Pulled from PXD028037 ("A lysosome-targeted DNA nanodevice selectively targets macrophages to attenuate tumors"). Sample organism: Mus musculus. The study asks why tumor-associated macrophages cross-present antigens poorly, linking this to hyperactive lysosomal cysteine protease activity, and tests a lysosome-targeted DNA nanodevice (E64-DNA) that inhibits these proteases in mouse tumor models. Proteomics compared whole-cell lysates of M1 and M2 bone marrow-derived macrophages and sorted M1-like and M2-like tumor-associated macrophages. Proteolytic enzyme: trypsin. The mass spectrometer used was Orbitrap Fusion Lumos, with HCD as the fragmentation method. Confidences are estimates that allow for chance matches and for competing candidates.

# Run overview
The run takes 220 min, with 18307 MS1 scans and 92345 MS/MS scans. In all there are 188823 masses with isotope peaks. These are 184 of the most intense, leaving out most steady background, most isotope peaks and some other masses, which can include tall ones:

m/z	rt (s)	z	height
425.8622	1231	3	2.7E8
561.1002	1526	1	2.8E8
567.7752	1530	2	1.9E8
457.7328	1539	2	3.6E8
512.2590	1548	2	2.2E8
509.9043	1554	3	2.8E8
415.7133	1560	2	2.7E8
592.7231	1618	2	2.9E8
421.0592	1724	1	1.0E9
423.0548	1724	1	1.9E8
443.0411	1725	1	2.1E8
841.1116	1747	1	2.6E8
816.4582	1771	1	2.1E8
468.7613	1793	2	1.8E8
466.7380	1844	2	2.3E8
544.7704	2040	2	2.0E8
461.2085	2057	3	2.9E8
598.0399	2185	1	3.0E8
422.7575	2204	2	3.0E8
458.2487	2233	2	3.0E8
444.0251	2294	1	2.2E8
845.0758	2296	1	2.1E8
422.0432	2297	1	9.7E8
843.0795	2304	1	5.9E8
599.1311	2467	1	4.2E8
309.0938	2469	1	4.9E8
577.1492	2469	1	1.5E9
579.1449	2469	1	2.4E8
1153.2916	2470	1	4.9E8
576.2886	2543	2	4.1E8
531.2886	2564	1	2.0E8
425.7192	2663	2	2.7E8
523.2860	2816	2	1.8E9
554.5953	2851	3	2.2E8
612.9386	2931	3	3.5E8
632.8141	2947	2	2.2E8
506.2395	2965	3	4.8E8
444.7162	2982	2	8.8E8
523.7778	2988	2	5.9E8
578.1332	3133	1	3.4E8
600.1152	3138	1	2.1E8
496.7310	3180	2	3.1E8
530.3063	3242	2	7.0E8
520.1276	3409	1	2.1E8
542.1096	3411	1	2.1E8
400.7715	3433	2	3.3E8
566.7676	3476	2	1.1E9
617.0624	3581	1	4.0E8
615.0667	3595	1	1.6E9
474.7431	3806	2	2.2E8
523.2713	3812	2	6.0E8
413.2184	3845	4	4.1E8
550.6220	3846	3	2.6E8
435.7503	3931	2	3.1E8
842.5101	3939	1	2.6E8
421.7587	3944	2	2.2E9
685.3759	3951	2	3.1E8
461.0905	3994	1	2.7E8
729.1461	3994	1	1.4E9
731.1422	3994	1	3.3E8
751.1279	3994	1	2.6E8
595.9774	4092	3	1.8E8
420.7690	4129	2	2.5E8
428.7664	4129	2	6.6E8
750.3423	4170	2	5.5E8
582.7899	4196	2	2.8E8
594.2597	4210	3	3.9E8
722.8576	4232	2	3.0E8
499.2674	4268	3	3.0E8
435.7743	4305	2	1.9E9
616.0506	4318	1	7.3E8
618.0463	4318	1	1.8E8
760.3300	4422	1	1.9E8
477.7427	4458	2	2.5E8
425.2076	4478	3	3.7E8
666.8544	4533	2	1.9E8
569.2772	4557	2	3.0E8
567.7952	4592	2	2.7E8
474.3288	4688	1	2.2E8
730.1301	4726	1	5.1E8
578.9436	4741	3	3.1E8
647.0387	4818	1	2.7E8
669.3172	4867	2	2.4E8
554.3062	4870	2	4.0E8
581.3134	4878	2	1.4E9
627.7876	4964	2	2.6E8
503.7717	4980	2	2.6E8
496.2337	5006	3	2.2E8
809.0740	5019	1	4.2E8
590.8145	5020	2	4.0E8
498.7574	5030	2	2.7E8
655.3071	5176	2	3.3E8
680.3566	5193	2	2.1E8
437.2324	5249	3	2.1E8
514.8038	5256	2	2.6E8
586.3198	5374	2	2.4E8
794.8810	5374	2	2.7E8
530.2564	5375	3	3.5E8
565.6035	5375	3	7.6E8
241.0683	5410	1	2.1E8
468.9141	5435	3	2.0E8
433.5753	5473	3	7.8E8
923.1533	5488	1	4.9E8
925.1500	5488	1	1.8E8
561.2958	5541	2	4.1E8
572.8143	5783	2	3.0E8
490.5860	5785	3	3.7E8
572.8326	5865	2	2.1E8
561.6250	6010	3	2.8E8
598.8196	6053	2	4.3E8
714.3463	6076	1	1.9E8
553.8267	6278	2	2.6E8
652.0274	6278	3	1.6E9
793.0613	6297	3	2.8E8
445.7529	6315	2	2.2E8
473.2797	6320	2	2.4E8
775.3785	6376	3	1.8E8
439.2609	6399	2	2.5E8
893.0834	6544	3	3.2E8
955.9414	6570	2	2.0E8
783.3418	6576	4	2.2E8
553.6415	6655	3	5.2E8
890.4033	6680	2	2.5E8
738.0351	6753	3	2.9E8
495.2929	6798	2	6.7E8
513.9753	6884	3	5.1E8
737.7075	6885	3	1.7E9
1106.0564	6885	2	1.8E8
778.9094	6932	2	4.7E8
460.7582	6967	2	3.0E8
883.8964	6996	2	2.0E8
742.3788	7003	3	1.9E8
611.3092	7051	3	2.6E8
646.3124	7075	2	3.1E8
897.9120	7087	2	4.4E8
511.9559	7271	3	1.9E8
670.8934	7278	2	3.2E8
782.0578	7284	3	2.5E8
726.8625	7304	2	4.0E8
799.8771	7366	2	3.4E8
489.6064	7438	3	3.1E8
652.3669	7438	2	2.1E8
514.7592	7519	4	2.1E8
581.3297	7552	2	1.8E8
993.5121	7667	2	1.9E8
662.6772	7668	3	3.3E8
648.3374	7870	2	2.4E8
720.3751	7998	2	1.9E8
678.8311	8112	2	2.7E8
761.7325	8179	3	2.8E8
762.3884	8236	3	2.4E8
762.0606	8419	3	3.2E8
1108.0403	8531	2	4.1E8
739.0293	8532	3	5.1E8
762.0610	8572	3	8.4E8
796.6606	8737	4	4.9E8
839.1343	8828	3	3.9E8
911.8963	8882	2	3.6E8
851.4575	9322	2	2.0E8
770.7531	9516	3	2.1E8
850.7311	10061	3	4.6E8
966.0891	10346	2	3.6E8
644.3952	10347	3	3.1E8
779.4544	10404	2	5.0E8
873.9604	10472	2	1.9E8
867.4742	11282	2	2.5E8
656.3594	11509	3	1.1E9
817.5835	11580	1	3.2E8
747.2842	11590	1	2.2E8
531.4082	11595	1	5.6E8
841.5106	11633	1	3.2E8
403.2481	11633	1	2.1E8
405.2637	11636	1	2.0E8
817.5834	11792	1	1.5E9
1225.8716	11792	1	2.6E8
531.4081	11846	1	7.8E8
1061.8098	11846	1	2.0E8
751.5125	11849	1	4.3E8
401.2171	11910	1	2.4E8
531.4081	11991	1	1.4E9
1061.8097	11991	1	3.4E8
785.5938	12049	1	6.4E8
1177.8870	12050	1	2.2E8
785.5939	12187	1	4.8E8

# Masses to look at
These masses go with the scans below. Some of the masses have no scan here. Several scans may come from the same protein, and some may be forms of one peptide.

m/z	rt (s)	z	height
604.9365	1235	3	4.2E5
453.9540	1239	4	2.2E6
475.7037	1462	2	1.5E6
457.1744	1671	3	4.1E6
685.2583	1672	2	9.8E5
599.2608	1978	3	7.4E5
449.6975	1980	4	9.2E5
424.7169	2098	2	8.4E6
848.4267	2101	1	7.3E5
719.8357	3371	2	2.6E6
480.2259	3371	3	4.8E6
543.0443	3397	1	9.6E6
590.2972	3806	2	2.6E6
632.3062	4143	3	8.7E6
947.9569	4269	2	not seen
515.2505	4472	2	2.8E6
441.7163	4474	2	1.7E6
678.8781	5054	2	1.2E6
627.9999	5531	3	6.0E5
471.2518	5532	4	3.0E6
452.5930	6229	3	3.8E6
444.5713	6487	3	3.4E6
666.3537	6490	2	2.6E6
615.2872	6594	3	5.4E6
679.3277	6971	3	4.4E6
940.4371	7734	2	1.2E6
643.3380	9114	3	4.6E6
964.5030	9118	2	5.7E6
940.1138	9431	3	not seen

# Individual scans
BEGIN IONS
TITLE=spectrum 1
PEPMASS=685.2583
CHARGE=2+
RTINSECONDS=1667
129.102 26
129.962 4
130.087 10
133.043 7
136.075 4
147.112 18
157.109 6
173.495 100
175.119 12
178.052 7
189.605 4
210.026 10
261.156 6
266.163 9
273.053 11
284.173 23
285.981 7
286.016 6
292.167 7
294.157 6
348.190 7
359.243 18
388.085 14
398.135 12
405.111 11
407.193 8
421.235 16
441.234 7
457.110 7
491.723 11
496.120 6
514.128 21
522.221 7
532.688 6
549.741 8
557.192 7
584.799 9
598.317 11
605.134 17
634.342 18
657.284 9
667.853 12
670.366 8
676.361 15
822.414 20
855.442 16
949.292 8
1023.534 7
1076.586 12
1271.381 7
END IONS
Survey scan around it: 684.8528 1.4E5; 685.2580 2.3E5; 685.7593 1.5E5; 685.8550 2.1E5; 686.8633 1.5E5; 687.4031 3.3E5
Peak labels: 147.112 = y1, 284.173 = y2, 421.235 = y3, 634.342 = y5, 822.414 = y7, 491.723 = y8^2, 273.053 = b2, 388.085 = b3, 605.134 = b5, 949.292 = b8, 129.102 = y1-H2O, 130.087 = y1-NH3, 266.163 = y2-H2O, 405.111 = EDC[+57.0215] internal, 133.043 = C(cam) immonium
Proposed sequence: C[+39.9949]EDC[+57.0215]GMNVHHK [0.75]
From: Protein kinase C delta type (Prkcd, P28867), if the peptide is right

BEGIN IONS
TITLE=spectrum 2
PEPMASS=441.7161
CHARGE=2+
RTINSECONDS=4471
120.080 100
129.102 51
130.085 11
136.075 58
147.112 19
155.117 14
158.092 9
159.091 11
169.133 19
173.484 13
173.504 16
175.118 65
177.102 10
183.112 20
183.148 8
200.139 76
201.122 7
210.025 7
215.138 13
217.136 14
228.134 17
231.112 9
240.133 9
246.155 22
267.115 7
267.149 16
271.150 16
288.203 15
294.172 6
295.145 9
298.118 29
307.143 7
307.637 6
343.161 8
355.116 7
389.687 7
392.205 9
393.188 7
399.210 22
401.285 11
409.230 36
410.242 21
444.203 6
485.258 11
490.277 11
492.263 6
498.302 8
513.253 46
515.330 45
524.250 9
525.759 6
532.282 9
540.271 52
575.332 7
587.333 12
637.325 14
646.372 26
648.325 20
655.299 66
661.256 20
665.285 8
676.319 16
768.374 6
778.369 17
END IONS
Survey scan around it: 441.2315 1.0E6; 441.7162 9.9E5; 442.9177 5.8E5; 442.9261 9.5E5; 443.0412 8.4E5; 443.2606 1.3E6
Peak labels: 175.118 = y1, 409.230 = y3, 540.271 = y4, 655.299 = y5, 768.374 = y6, 228.134 = b2, 343.161 = b3, 158.092 = y1-NH3, 392.205 = y3-NH3, 200.139 = a2
Proposed sequence: NIDMPHR [0.98]
From: Protein kinase C delta type (Prkcd, P28867)

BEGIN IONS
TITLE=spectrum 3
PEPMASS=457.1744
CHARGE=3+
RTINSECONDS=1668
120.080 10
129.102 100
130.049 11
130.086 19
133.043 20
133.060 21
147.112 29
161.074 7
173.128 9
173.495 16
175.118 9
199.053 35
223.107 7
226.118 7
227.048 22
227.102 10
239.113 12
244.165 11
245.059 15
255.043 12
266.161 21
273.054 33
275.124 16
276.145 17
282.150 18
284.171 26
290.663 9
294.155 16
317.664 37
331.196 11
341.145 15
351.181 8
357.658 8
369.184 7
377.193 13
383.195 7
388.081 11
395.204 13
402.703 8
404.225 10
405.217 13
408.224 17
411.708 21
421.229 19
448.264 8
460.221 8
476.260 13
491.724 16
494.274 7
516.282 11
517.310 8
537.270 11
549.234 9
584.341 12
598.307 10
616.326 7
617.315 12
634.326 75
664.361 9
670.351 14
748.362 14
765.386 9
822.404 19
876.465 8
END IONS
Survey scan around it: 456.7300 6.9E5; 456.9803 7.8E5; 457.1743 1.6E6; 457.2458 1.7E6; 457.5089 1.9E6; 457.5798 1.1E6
Peak labels: none
Proposed sequence: none found

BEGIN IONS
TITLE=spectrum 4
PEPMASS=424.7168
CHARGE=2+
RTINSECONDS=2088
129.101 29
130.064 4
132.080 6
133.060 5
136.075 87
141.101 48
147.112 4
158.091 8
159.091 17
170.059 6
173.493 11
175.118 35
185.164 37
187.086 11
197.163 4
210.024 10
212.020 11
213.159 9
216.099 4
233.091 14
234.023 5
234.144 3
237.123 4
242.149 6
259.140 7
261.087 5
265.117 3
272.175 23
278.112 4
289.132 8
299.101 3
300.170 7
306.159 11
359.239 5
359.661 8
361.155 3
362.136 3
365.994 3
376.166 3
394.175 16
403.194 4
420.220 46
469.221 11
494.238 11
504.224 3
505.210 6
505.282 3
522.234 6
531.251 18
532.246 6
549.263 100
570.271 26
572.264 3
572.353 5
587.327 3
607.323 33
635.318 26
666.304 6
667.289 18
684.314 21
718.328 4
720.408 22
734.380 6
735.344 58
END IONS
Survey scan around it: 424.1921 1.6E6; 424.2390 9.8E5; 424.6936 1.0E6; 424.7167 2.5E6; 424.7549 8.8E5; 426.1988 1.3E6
Peak labels: 175.118 = y1, 420.220 = y4, 549.263 = y5, 735.344 = y6, 300.170 = b2, 158.091 = y1-NH3, 259.140 = y2-NH3, 403.194 = y4-NH3, 531.251 = y5-H2O, 359.661 = y6-NH3^2, 272.175 = a2, 159.091 = W immonium
Proposed sequence: IWEGSTR [0.95]
From: Protein kinase C delta type (Prkcd, P28867)

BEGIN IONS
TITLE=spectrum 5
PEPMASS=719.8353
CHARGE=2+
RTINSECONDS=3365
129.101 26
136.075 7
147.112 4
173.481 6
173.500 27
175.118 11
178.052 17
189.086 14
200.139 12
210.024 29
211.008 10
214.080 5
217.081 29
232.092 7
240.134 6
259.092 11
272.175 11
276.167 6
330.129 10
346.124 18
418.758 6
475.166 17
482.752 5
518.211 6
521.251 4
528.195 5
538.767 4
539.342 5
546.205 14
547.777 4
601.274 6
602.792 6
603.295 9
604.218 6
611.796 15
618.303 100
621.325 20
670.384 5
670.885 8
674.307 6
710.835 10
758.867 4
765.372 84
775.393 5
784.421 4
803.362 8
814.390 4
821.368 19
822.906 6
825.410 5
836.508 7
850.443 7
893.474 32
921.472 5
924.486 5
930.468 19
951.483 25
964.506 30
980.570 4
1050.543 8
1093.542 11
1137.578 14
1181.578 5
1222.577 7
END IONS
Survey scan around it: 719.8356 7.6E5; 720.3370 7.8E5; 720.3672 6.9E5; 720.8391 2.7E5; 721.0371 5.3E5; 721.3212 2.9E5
Peak labels: 175.118 = y1, 521.251 = y4, 618.303 = y5, 765.372 = y6, 893.474 = y7, 964.506 = y8, 482.752 = y8^2, 1093.542 = y9, 1222.577 = y10, 611.796 = y10^2, 217.081 = b2, 346.124 = b3, 475.166 = b4, 546.205 = b5, 674.307 = b6, 821.368 = b7, 601.274 = y5-NH3, 538.767 = y9-NH3^2, 602.792 = y10-H2O^2, 603.295 = y10-NH3^2, 528.195 = b5-H2O, 803.362 = b7-H2O, 189.086 = a2, 518.211 = a5, 710.835 = precursor-H2O^2, 200.139 = AK internal, 259.092 = EE internal, 330.129 = EEA internal
Proposed sequence: SEEEAKFPTMNR [0.99]
From: Protein kinase C delta type (Prkcd, P28867)

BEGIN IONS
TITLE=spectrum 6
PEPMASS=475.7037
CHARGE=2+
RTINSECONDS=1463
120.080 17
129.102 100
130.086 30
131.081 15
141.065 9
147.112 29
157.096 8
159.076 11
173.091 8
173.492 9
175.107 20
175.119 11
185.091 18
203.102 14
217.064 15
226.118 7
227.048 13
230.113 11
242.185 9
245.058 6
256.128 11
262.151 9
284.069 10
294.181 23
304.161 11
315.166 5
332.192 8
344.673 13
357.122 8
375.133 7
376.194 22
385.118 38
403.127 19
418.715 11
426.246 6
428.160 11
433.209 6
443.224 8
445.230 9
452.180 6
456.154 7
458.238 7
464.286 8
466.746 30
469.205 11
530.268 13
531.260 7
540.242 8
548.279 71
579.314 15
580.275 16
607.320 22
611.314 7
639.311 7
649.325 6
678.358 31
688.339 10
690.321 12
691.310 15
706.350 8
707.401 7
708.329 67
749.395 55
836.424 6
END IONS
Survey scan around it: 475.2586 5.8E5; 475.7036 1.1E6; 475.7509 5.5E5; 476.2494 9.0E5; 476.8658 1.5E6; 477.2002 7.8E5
Peak labels: 175.119 = y1, 262.151 = y2, 376.194 = y3, 548.279 = y5, 649.325 = y6, 706.350 = y7, 245.058 = b2, 403.127 = b4, 530.268 = y5-H2O, 688.339 = y7-H2O, 344.673 = y7-H2O^2, 227.048 = b2-H2O, 284.069 = b3-H2O, 385.118 = b4-H2O, 456.154 = b5-H2O, 217.064 = a2, 375.133 = a4, 230.113 = GTA internal
Proposed sequence: C[+39.9949]TGTATNSR [0.75]
From: Protein kinase C delta type (Prkcd, P28867), if the peptide is right

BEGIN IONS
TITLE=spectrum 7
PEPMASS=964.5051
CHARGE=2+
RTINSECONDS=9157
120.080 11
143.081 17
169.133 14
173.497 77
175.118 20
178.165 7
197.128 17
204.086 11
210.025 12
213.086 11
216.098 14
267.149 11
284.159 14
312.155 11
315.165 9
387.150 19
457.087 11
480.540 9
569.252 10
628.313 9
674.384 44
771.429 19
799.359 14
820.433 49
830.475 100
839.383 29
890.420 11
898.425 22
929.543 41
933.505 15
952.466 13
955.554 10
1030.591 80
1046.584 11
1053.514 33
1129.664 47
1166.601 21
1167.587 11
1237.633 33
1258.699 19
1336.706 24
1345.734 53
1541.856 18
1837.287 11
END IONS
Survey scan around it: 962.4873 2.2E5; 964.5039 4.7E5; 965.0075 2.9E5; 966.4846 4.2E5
Peak labels: 175.118 = y1, 674.384 = y6, 830.475 = y8, 929.543 = y9, 1030.591 = y10, 1129.664 = y11, 1258.699 = y12, 1345.734 = y13, 1541.856 = y15, 771.429 = y15^2, 143.081 = b2, 387.150 = b4, 799.359 = b8, 898.425 = b9, 820.433 = y16-NH3^2, 169.133 = PV-CO internal, 197.128 = PV internal, 213.086 = DP internal, 284.159 = PVS internal, 312.155 = DPV internal
Proposed sequence: AAEDPVSEVTVGVSVLAER [0.99]
From: Protein kinase C delta type (Prkcd, P28867)

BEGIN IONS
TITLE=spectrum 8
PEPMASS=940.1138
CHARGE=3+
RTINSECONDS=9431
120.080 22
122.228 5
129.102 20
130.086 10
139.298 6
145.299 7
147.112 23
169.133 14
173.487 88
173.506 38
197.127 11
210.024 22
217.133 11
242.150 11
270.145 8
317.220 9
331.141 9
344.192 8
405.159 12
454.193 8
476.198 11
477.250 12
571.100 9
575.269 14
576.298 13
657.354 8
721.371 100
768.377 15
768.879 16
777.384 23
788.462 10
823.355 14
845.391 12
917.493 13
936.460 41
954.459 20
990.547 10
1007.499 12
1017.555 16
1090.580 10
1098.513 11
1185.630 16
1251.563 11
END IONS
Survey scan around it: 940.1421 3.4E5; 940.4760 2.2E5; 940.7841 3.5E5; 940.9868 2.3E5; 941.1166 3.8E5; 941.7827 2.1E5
Peak labels: 147.112 = y1, 317.220 = y3, 477.250 = y4, 721.371 = y6, 936.460 = y8, 1007.499 = y9, 1251.563 = y11, 954.459 = b8, 1098.513 = b10, 129.102 = y1-H2O, 130.086 = y1-NH3, 331.141 = C[+57.0215]AV internal, 405.159 = PFC[+57.0215] internal, 476.198 = PFC[+57.0215]A internal, 575.269 = PFC[+57.0215]AV internal, 120.080 = F immonium
Proposed sequence: ISFNSYELGSLQVEDEASQPFC[+57.0215]AVK [0.90]
From: Protein kinase C delta type (Prkcd, P28867)

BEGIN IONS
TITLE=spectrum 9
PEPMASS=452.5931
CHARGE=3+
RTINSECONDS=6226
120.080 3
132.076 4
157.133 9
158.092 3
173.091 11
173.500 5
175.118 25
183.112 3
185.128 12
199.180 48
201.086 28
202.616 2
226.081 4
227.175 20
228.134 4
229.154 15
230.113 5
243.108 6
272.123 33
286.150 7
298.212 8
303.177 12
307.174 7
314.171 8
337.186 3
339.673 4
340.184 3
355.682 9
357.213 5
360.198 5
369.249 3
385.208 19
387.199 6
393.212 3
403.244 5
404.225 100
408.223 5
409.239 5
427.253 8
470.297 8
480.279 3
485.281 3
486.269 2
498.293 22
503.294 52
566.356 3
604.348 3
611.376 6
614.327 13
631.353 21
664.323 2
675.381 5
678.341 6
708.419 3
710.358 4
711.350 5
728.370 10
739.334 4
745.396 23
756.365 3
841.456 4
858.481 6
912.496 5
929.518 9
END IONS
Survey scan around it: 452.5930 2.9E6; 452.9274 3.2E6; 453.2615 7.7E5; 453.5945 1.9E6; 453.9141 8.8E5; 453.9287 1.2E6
Peak labels: 175.118 = y1, 303.177 = y2, 404.225 = y3, 202.616 = y3^2, 503.294 = y4, 631.353 = y5, 745.396 = y6, 858.481 = y7, 929.518 = y8, 227.175 = b2, 298.212 = b3, 427.253 = b4, 498.293 = b5, 611.376 = b6, 158.092 = y1-NH3, 286.150 = y2-NH3, 387.199 = y3-NH3, 485.281 = y4-H2O, 486.269 = y4-NH3, 614.327 = y5-NH3, 307.174 = y5-H2O^2, 728.370 = y6-NH3, 841.456 = y7-NH3, 912.496 = y8-NH3, 480.279 = b5-H2O, 199.180 = a2, 470.297 = a5, 157.133 = LA-CO internal, 173.091 = AE-CO internal, 185.128 = LA internal, 201.086 = AE internal, 228.134 = LN internal, 230.113 = TQ internal, 243.108 = NQ internal, 272.123 = AEA internal, 314.171 = LAE internal, 385.208 = LAEA internal
Proposed sequence: LLAEALNQVTQR [0.99]
From: Protein kinase C delta type (Prkcd, P28867)

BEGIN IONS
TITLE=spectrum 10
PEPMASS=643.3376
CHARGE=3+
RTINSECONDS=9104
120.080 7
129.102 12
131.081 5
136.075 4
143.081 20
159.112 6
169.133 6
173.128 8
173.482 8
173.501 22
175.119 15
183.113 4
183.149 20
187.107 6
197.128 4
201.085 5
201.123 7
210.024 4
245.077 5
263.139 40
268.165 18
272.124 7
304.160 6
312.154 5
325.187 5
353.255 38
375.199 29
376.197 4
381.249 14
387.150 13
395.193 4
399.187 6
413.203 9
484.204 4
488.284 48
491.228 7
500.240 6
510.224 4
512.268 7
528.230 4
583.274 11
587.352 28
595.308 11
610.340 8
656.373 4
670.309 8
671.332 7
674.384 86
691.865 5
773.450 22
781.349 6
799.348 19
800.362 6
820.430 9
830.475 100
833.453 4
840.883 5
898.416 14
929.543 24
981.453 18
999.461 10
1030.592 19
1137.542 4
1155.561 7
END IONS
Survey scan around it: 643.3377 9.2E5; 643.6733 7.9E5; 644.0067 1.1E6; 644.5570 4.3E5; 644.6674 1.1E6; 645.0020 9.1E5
The same neutral mass as scan 7, in a different charge state. Shared peaks include scan 7's b4, b8, b9, y1, y6, y8, y9 and y10.
Peak labels: 175.119 = y1, 304.160 = y2, 375.199 = y3, 488.284 = y4, 587.352 = y5, 674.384 = y6, 773.450 = y7, 830.475 = y8, 929.543 = y9, 1030.592 = y10, 143.081 = b2, 272.124 = b3, 387.150 = b4, 484.204 = b5, 583.274 = b6, 670.309 = b7, 799.348 = b8, 898.416 = b9, 999.461 = b10, 1155.561 = b12, 656.373 = y6-H2O, 820.430 = y16-NH3^2, 981.453 = b10-H2O, 1137.542 = b12-H2O, 159.112 = VS-CO internal, 169.133 = PV-CO internal, 173.128 = VT-CO internal, 183.113 = VT-H2O internal, 187.107 = VS internal, 197.128 = PV internal, 201.085 = AE internal, 201.123 = VT internal, 245.077 = ED internal, 312.154 = DPV internal, 399.187 = DPVS internal, 413.203 = PVSE internal
Proposed sequence: AAEDPVSEVTVGVSVLAER [0.99]
From: Protein kinase C delta type (Prkcd, P28867)

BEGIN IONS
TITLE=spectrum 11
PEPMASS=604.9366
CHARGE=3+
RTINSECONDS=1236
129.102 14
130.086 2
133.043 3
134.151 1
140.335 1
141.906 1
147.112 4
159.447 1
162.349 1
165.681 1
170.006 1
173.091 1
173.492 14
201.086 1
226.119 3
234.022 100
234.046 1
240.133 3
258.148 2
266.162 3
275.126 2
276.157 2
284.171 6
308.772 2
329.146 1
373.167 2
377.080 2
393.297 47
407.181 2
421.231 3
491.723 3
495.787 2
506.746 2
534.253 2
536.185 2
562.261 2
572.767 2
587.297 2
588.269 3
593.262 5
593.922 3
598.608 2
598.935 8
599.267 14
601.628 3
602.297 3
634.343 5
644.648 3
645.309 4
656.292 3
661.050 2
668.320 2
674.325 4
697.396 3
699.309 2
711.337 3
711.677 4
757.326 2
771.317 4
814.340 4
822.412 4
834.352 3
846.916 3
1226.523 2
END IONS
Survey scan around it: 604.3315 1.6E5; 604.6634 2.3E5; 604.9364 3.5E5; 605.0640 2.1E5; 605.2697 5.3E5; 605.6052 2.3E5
Peak labels: 147.112 = y1, 284.171 = y2, 421.231 = y3, 634.343 = y5, 822.412 = y7, 491.723 = y8^2, 1226.523 = y10, 587.297 = b5, 129.102 = y1-H2O, 130.086 = y1-NH3, 266.162 = y2-H2O, 834.352 = y14-NH3^2, 699.309 = b6-NH3, 814.340 = b7-NH3, 407.181 = b7-H2O^2, 598.935 = precursor-H2O^3, 599.267 = precursor-NH3^3, 133.043 = C(cam) immonium
Proposed sequence: QGLKC[+57.0215]EDC[+57.0215]GMNVHHK [0.99]
From: Protein kinase C delta type (Prkcd, P28867)

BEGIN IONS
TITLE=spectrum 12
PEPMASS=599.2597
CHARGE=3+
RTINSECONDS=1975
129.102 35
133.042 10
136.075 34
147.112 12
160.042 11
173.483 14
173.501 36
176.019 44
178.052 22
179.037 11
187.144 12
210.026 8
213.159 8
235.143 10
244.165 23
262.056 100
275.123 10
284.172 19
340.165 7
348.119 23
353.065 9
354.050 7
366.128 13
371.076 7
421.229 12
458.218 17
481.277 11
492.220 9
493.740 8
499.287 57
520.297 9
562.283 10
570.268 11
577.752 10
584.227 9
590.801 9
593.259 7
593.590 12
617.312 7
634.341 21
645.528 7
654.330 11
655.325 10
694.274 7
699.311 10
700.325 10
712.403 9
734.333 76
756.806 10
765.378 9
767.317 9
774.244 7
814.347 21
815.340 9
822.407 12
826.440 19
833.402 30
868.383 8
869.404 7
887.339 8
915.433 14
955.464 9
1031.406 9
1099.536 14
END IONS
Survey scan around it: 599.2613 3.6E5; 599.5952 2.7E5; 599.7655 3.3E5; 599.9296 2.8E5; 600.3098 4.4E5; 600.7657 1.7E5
Relative to scan 11, the neutral mass is about 17.03 Da lighter. Shared peaks include scan 11's y1, y2, y3, y5 and y7. Moved by the same mass: scan 11's b5 to 570.268.
Peak labels: 147.112 = y1, 284.172 = y2, 421.229 = y3, 520.297 = y4, 634.341 = y5, 765.378 = y6, 822.407 = y7, 570.268 = b5, 699.311 = b6, 814.347 = b7, 1031.406 = b9, 756.806 = b13^2, 129.102 = y1-H2O, 617.312 = y5-NH3, 593.259 = precursor-H2O^3, 593.590 = precursor-NH3^3, 133.042 = C(cam) immonium
Proposed sequence: [-17.0265]-QGLKC[+57.0215]EDC[+57.0215]GMNVHHK [0.99]
From: Protein kinase C delta type (Prkcd, P28867)
Likely interfering peptide: VGSENNVPGTPK, 2+, precursor 599.81. Ions: 244.165 = y2, 499.287 = y5, 700.325 = b7, 826.440 = y8, 1099.536 = y11

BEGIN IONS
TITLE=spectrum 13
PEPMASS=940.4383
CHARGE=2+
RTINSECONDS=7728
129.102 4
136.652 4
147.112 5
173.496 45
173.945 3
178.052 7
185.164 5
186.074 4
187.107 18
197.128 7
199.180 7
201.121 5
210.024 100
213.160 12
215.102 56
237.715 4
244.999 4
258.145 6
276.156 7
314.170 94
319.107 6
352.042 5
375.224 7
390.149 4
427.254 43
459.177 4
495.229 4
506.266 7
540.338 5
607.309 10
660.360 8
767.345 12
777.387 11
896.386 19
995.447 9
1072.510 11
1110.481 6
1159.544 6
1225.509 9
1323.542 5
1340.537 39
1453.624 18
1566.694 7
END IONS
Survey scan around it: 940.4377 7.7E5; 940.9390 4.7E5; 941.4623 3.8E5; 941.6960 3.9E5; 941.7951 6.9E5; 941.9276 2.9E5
Peak labels: 147.112 = y1, 276.156 = y2, 375.224 = y3, 506.266 = y4, 607.309 = y5, 767.345 = y6, 896.386 = y7, 995.447 = y8, 1110.481 = y9, 1225.509 = y10, 1340.537 = y11, 1453.624 = y12, 1566.694 = y13, 215.102 = b2, 314.170 = b3, 427.254 = b4, 540.338 = b5, 129.102 = y1-H2O, 258.145 = y2-H2O, 187.107 = a2, 185.164 = VL-CO internal, 213.160 = VL internal
Proposed sequence: DVVLIDDDVEC[+57.0215]TMVEK [0.99]
From: Protein kinase C delta type (Prkcd, P28867)

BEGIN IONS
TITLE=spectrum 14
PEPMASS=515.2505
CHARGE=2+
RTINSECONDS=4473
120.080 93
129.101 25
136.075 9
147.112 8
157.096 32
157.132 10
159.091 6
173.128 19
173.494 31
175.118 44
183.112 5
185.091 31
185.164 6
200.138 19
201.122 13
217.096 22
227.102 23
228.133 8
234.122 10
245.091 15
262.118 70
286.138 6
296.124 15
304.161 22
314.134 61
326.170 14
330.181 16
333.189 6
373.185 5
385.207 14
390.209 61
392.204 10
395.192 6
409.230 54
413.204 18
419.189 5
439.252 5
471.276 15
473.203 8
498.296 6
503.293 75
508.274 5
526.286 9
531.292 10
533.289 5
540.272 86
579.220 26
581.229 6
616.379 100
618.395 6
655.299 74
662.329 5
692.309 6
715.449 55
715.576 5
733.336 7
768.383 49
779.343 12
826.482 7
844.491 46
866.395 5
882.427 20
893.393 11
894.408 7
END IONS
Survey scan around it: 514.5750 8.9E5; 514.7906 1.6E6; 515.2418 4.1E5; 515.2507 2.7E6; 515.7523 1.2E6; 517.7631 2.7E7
Against scan 2, the neutral mass is about 147.07 Da heavier. The two peak together, so the shorter may have broken off the longer in the ion source. Shared peaks include that scan's y1, y3, y4, y5 and y6.
Peak labels: 175.118 = y1, 409.230 = y3, 540.272 = y4, 655.299 = y5, 768.383 = y6, 882.427 = y7, 262.118 = b2, 392.204 = y3-NH3, 245.091 = b2-NH3, 473.203 = b4-NH3, 419.189 = b7-H2O^2, 234.122 = a2, 120.080 = F immonium
Proposed sequence: FNIDMPHR [0.99]
From: Protein kinase C delta type (Prkcd, P28867)
Likely interfering peptide: SPEVLLGSAR, 2+, precursor 514.79. Ions: 185.091 = b2, 314.134 = b3, 333.189 = y3, 390.209 = y4, 413.204 = b4, 503.293 = y5, 526.286 = b5, 616.379 = y6, 715.449 = y7, 844.491 = y8

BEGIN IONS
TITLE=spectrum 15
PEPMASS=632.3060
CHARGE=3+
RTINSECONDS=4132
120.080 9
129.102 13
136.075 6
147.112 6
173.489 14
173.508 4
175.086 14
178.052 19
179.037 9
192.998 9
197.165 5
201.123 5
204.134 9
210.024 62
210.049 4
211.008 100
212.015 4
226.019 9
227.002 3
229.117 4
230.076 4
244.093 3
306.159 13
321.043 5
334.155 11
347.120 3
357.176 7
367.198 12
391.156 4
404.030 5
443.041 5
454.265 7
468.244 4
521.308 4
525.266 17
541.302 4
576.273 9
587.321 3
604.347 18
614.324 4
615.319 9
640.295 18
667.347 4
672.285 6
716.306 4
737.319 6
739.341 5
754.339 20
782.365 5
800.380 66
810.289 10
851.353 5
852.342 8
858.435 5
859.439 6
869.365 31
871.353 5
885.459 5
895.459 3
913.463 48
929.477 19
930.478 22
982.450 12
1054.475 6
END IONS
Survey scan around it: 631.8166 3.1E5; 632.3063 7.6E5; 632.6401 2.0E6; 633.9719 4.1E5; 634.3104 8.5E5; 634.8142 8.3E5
Peak labels: 147.112 = y1, 204.134 = y2, 367.198 = y3, 468.244 = y4, 525.266 = y5, 640.295 = y6, 754.339 = y7, 869.365 = y8, 982.450 = y9, 454.265 = b4, 541.302 = b5, 800.380 = b8, 913.463 = b9, 129.102 = y1-H2O, 737.319 = y7-NH3, 851.353 = y8-H2O, 852.342 = y8-NH3, 667.347 = b7-H2O, 782.365 = b8-H2O, 895.459 = b9-H2O, 347.120 = SGSD internal, 136.075 = Y immonium
Proposed sequence: KPEVSGSDILDNN[+0.9840]GTYGK [0.99]
From: Protein kinase C delta type (Prkcd, P28867)

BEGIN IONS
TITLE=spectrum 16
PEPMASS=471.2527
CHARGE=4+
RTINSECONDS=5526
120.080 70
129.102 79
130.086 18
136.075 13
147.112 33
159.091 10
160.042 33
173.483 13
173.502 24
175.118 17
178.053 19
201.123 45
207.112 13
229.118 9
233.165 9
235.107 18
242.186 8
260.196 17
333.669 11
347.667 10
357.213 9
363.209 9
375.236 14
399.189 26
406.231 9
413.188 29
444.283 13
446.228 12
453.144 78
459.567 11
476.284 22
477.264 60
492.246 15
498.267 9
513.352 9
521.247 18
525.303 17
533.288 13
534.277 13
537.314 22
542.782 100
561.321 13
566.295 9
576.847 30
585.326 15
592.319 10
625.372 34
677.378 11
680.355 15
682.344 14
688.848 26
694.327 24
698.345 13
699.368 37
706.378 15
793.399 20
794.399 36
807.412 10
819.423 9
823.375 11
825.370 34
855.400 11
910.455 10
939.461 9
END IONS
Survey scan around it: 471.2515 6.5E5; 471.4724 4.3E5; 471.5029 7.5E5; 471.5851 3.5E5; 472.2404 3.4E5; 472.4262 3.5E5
Peak labels: 147.112 = y1, 260.196 = y2, 363.209 = y6^2, 477.264 = y8^2, 542.782 = y9^2, 592.319 = y10^2, 229.118 = b2, 357.213 = b3, 585.326 = b5, 699.368 = b6, 129.102 = y1-H2O, 130.086 = y1-NH3, 242.186 = y2-H2O, 534.277 = y9-NH3^2, 698.345 = y12-NH3^2, 682.344 = b6-NH3, 201.123 = a2
Proposed sequence: DLKLDNVMLDRDGHIK [0.99]
From: Protein kinase C delta type (Prkcd, P28867)

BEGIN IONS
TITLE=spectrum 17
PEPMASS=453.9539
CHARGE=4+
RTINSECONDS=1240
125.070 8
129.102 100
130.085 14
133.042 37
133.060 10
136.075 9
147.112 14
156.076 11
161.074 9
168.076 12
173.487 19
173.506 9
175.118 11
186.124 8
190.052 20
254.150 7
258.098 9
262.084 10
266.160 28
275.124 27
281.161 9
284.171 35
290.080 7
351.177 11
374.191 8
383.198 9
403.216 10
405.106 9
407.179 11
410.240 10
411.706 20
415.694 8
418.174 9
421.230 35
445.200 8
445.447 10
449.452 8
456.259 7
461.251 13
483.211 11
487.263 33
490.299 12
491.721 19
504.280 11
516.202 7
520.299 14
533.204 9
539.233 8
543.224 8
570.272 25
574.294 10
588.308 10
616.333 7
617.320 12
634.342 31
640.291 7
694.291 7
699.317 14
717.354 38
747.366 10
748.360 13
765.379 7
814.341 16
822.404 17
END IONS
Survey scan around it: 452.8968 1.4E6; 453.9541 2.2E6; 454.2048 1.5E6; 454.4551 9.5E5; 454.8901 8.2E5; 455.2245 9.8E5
Same neutral mass as scan 11, in a different charge state and at about the same time. The peaks in common include scan 11's y1, y2, y3, y5, y7 and y8^2.
Peak labels: 147.112 = y1, 284.171 = y2, 421.230 = y3, 520.299 = y4, 634.342 = y5, 765.379 = y6, 383.198 = y6^2, 822.404 = y7, 411.706 = y7^2, 491.721 = y8^2, 129.102 = y1-H2O, 130.085 = y1-NH3, 266.160 = y2-H2O, 617.320 = y5-NH3, 748.360 = y6-NH3, 483.211 = y8-NH3^2, 168.076 = b2-H2O, 281.161 = b3-H2O, 410.240 = b4-NH3, 570.272 = b5-NH3, 699.317 = b6-NH3, 814.341 = b7-NH3, 407.179 = b7-H2O^2, 516.202 = b9-NH3^2, 449.452 = precursor-H2O^4, 351.177 = NVH internal, 374.191 = VHH internal, 405.106 = C[+57.0215]ED internal, 418.174 = KC[+57.0215]E internal, 533.204 = KC[+57.0215]ED internal, 133.042 = C(cam) immonium
Proposed sequence: QGLKC[+57.0215]EDC[+57.0215]GMNVHHK [0.99]
From: Protein kinase C delta type (Prkcd, P28867)

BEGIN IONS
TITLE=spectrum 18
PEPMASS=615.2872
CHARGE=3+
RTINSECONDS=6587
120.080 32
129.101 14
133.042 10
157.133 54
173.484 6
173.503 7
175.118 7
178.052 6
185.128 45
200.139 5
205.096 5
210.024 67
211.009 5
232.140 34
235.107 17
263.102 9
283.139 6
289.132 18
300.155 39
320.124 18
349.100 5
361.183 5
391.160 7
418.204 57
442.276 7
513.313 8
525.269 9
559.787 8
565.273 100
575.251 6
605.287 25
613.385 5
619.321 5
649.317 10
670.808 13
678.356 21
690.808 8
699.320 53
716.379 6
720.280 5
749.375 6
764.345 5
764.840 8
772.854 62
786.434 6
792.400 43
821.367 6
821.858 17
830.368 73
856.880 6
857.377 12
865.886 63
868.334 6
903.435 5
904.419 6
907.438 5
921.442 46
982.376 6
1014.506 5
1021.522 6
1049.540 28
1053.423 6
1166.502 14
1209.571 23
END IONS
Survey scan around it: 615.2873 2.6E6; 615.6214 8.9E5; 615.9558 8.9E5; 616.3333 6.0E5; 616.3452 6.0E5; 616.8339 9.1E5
Peak labels: 175.118 = y1, 232.140 = y2, 361.183 = y3, 418.204 = y4, 565.273 = y5, 283.139 = y5^2, 678.356 = y6, 792.400 = y7, 921.442 = y8, 1049.540 = y9, 525.269 = y9^2, 1209.571 = y10, 605.287 = y10^2, 670.808 = y11^2, 699.320 = y12^2, 772.854 = y13^2, 830.368 = y14^2, 865.886 = y15^2, 185.128 = b2, 300.155 = b3, 1166.502 = b10, 903.435 = y8-H2O, 904.419 = y8-NH3, 690.808 = y12-NH3^2, 764.345 = y13-NH3^2, 821.367 = y14-H2O^2, 821.858 = y14-NH3^2, 856.880 = y15-H2O^2, 857.377 = y15-NH3^2, 157.133 = a2, 205.096 = FG internal, 235.107 = DF-CO internal, 263.102 = DF internal, 289.132 = C[+57.0215]K internal, 320.124 = DFG internal, 349.100 = GMC[+57.0215] internal, 391.160 = ADFG internal, 120.080 = F immonium, 133.042 = C(cam) immonium, 764.840 = y13-NH3^2 13C
Proposed sequence: IADFGMC[+57.0215]KENIFGEGR [0.99]
From: Protein kinase C delta type (Prkcd, P28867)

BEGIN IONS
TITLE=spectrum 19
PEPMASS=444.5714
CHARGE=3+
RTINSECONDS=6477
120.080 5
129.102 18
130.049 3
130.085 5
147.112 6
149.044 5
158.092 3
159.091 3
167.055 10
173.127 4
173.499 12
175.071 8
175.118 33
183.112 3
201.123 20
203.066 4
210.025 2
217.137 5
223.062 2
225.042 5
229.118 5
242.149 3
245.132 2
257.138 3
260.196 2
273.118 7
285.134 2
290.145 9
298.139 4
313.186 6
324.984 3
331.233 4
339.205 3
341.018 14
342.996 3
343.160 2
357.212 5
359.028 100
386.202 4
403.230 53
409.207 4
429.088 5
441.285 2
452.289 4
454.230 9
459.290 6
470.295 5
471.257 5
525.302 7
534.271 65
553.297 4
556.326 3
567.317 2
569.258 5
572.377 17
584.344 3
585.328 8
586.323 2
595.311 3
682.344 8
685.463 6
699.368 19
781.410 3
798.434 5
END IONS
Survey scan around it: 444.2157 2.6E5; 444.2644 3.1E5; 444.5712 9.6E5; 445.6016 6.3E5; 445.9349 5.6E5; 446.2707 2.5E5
Against scan 16, this peptide measures about 550.29 Da lighter. Shared peaks include scan 16's b2, b3, b5 and b6.
Peak labels: 175.118 = y1, 290.145 = y2, 403.230 = y3, 534.271 = y4, 229.118 = b2, 357.212 = b3, 470.295 = b4, 585.328 = b5, 699.368 = b6, 798.434 = b7, 158.092 = y1-NH3, 273.118 = y2-NH3, 386.202 = y3-NH3, 339.205 = b3-H2O, 452.289 = b4-H2O, 567.317 = b5-H2O, 682.344 = b6-NH3, 781.410 = b7-NH3, 201.123 = a2, 217.137 = ML-CO internal, 245.132 = ML internal, 343.160 = LDN internal, 471.257 = KLDN internal
Proposed sequence: DLKLDNVMLDR [0.99]
From: Protein kinase C delta type (Prkcd, P28867)

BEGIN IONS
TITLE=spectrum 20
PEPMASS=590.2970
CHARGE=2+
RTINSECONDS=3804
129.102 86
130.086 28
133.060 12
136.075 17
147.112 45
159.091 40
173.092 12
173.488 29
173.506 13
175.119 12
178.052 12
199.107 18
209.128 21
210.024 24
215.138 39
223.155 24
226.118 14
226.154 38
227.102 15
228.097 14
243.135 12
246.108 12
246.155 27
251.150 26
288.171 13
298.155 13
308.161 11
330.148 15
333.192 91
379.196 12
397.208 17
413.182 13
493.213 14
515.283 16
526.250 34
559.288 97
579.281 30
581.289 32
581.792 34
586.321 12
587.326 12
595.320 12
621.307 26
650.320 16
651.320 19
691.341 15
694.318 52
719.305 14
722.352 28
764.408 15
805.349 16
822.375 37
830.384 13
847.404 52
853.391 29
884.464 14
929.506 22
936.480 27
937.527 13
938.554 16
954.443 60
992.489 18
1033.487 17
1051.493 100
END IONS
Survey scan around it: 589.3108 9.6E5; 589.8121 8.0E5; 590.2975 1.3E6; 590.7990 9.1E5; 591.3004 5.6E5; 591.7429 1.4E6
Peak labels: 147.112 = y1, 333.192 = y2, 559.288 = y4, 722.352 = y5, 853.391 = y6, 954.443 = y7, 1051.493 = y8, 526.250 = y8^2, 226.154 = b2, 621.307 = b5, 847.404 = b7, 1033.487 = b8, 129.102 = y1-H2O, 130.086 = y1-NH3, 209.128 = b2-NH3, 830.384 = b7-NH3, 581.289 = precursor-H2O^2, 199.107 = PT internal, 227.102 = PE internal, 330.148 = PTM internal, 413.182 = PEW internal, 493.213 = PTMY internal, 719.305 = PTMYPE internal, 136.075 = Y immonium, 159.091 = W immonium, 581.792 = precursor-H2O^2 13C
Proposed sequence: KPTMYPEWK [0.99]
From: Protein kinase C delta type (Prkcd, P28867)

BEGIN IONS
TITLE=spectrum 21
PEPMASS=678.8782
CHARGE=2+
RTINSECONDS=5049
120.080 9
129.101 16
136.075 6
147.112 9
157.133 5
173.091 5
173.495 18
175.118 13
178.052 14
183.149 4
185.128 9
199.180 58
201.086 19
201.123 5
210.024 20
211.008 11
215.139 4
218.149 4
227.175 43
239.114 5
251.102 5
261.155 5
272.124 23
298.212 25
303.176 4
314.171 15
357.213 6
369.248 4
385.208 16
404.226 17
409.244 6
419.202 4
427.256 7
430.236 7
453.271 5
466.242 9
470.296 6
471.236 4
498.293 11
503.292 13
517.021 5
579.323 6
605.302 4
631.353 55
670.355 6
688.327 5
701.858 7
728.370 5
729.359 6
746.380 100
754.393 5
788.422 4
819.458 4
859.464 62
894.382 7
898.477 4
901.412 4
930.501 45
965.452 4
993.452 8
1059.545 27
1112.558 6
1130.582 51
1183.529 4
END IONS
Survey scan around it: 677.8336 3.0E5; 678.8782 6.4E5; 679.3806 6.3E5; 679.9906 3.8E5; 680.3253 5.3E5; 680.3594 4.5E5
Compared with scan 9, this peptide measures about 0.98 Da heavier. The peaks in common include that scan's b3, b4, b5, y1, y2, y3, y4 and y5. Shifted by that mass: that scan's y6 to 746.380, y7 to 859.464, y8 to 930.501.
Peak labels: 175.118 = y1, 303.176 = y2, 404.226 = y3, 503.292 = y4, 631.353 = y5, 746.380 = y6, 859.464 = y7, 430.236 = y7^2, 930.501 = y8, 1059.545 = y9, 1130.582 = y10, 227.175 = b2, 298.212 = b3, 427.256 = b4, 498.293 = b5, 728.370 = y6-H2O, 729.359 = y6-NH3, 409.244 = b4-H2O, 199.180 = a2, 470.296 = a5, 157.133 = LA-CO internal, 173.091 = AE-CO internal, 185.128 = LA internal, 201.086 = AE internal, 201.123 = VT internal, 272.124 = AEA internal, 314.171 = LAE internal, 385.208 = LAEA internal
Proposed sequence: LLAEALN[+0.9840]QVTQR [0.99]
From: Protein kinase C delta type (Prkcd, P28867)

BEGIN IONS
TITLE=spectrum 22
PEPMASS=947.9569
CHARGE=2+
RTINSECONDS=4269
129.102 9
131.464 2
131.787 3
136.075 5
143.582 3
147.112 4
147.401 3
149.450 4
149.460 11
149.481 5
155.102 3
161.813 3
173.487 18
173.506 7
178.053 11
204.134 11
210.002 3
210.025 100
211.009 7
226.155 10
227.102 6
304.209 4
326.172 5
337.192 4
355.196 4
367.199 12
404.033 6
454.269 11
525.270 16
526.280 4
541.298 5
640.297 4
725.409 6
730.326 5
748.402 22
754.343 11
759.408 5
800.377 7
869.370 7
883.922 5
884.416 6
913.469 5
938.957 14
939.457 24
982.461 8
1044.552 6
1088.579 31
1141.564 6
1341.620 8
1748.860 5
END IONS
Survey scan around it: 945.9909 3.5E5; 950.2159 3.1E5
The same neutral mass as scan 15, at another charge, but 2 min later. The peaks in common include scan 15's y1, y2, y3, y5, y6, y7, y8 and y9.
Peak labels: 147.112 = y1, 204.134 = y2, 367.199 = y3, 525.270 = y5, 640.297 = y6, 754.343 = y7, 869.370 = y8, 982.461 = y9, 883.922 = y17^2, 226.155 = b2, 355.196 = b3, 454.269 = b4, 541.298 = b5, 800.377 = b8, 913.469 = b9, 1141.564 = b11, 129.102 = y1-H2O, 337.192 = b3-H2O, 938.957 = precursor-H2O^2, 939.457 = precursor-NH3^2, 326.172 = PEV internal, 136.075 = Y immonium
Proposed sequence: KPEVSGSDILDNN[+0.9840]GTYGK [0.99]
From: Protein kinase C delta type (Prkcd, P28867)

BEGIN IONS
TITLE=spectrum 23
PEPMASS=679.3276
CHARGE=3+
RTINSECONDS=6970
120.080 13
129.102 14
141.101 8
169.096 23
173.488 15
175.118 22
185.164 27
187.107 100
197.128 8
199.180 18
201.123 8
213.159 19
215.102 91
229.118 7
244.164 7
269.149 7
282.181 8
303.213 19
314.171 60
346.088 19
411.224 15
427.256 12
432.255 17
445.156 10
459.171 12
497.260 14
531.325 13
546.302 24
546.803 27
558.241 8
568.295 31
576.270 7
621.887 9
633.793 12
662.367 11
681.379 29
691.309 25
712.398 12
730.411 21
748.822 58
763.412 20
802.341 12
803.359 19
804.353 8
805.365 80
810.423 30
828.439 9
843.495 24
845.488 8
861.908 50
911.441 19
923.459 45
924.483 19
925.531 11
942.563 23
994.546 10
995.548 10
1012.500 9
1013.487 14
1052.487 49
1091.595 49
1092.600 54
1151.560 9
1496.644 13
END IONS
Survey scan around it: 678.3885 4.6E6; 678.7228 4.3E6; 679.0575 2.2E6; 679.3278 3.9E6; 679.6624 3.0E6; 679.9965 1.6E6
Compared with scan 13, the neutral mass is about 156.10 Da heavier. The peaks in common include that scan's b2, b3 and b4. Moved by the same mass: scan 13's y1 to 303.213 (y2 here), y2 to 432.255 (y3 here), y3 to 531.325 (y4 here), y4 to 662.367 (y5 here), y5 to 763.412 (y6 here).
Peak labels: 175.118 = y1, 303.213 = y2, 432.255 = y3, 531.325 = y4, 662.367 = y5, 763.412 = y6, 923.459 = y7, 1052.487 = y8, 1151.560 = y9, 633.793 = y10^2, 691.309 = y11^2, 1496.644 = y12, 748.822 = y12^2, 805.365 = y13^2, 861.908 = y14^2, 911.441 = y15^2, 215.102 = b2, 314.171 = b3, 427.256 = b4, 187.107 = a2, 185.164 = VL-CO internal, 201.123 = ID-CO internal, 213.159 = VL internal, 229.118 = ID internal, 346.088 = DDD internal, 445.156 = DDDV internal, 459.171 = IDDD internal
Proposed sequence: DVVLIDDDVEC[+57.0215]TMVEKR [0.99]
From: Protein kinase C delta type (Prkcd, P28867)
Likely interfering peptide: KISSVQSIVPALEIANAHR, 3+, precursor 678.39. Ions: 497.260 = y4, 568.295 = y5, 681.379 = y6, 730.411 = b7, 810.423 = y7, 843.495 = b8, 942.563 = b9, 994.546 = y9, 1091.595 = y10

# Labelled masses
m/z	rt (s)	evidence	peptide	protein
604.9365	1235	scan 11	QGLKC[+57.0215]EDC[+57.0215]GMNVHHK	Prkcd
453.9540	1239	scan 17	QGLKC[+57.0215]EDC[+57.0215]GMNVHHK	Prkcd
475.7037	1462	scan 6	C[+39.9949]TGTATNSR (uncertain)	Prkcd, if the peptide is right
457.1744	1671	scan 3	not assigned	-
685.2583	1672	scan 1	C[+39.9949]EDC[+57.0215]GMNVHHK (uncertain)	Prkcd, if the peptide is right
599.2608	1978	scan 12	[-17.0265]-QGLKC[+57.0215]EDC[+57.0215]GMNVHHK	Prkcd
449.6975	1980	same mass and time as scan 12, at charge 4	[-17.0265]-QGLKC[+57.0215]EDC[+57.0215]GMNVHHK	Prkcd
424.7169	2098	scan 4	IWEGSTR	Prkcd
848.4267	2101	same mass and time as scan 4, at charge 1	IWEGSTR	Prkcd
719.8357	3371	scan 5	SEEEAKFPTMNR	Prkcd
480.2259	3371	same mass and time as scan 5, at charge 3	SEEEAKFPTMNR	Prkcd
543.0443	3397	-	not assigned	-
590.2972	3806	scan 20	KPTMYPEWK	Prkcd
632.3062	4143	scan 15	KPEVSGSDILDNN[+0.9840]GTYGK	Prkcd
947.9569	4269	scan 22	KPEVSGSDILDNN[+0.9840]GTYGK	Prkcd
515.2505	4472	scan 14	FNIDMPHR	Prkcd
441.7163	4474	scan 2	NIDMPHR	Prkcd
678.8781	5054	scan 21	LLAEALN[+0.9840]QVTQR	Prkcd
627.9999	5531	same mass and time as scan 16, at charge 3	DLKLDNVMLDRDGHIK	Prkcd
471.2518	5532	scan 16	DLKLDNVMLDRDGHIK	Prkcd
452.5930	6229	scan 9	LLAEALNQVTQR	Prkcd
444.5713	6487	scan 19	DLKLDNVMLDR	Prkcd
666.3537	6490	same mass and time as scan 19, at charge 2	DLKLDNVMLDR	Prkcd
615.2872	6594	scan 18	IADFGMC[+57.0215]KENIFGEGR	Prkcd
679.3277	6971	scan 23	DVVLIDDDVEC[+57.0215]TMVEKR	Prkcd
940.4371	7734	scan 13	DVVLIDDDVEC[+57.0215]TMVEK	Prkcd
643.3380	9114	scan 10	AAEDPVSEVTVGVSVLAER	Prkcd
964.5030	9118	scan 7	AAEDPVSEVTVGVSVLAER	Prkcd
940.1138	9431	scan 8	ISFNSYELGSLQVEDEASQPFC[+57.0215]AVK	Prkcd

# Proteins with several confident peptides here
- Scans 2, 4, 5, 7, 8, 9, 10, 11, 12, 13, 14, 15, 16, 17, 18, 19, 20, 21, 22 and 23: 15 peptides of Protein kinase C delta type (Prkcd, P28867). These scans cover residues 7-31, 48-56, 76-94, 133-144, 225-232, 257-271, 286-297, 317-341, 381-397 and 471-502 of its 674 residues. Scans 1 and 6 may belong here too.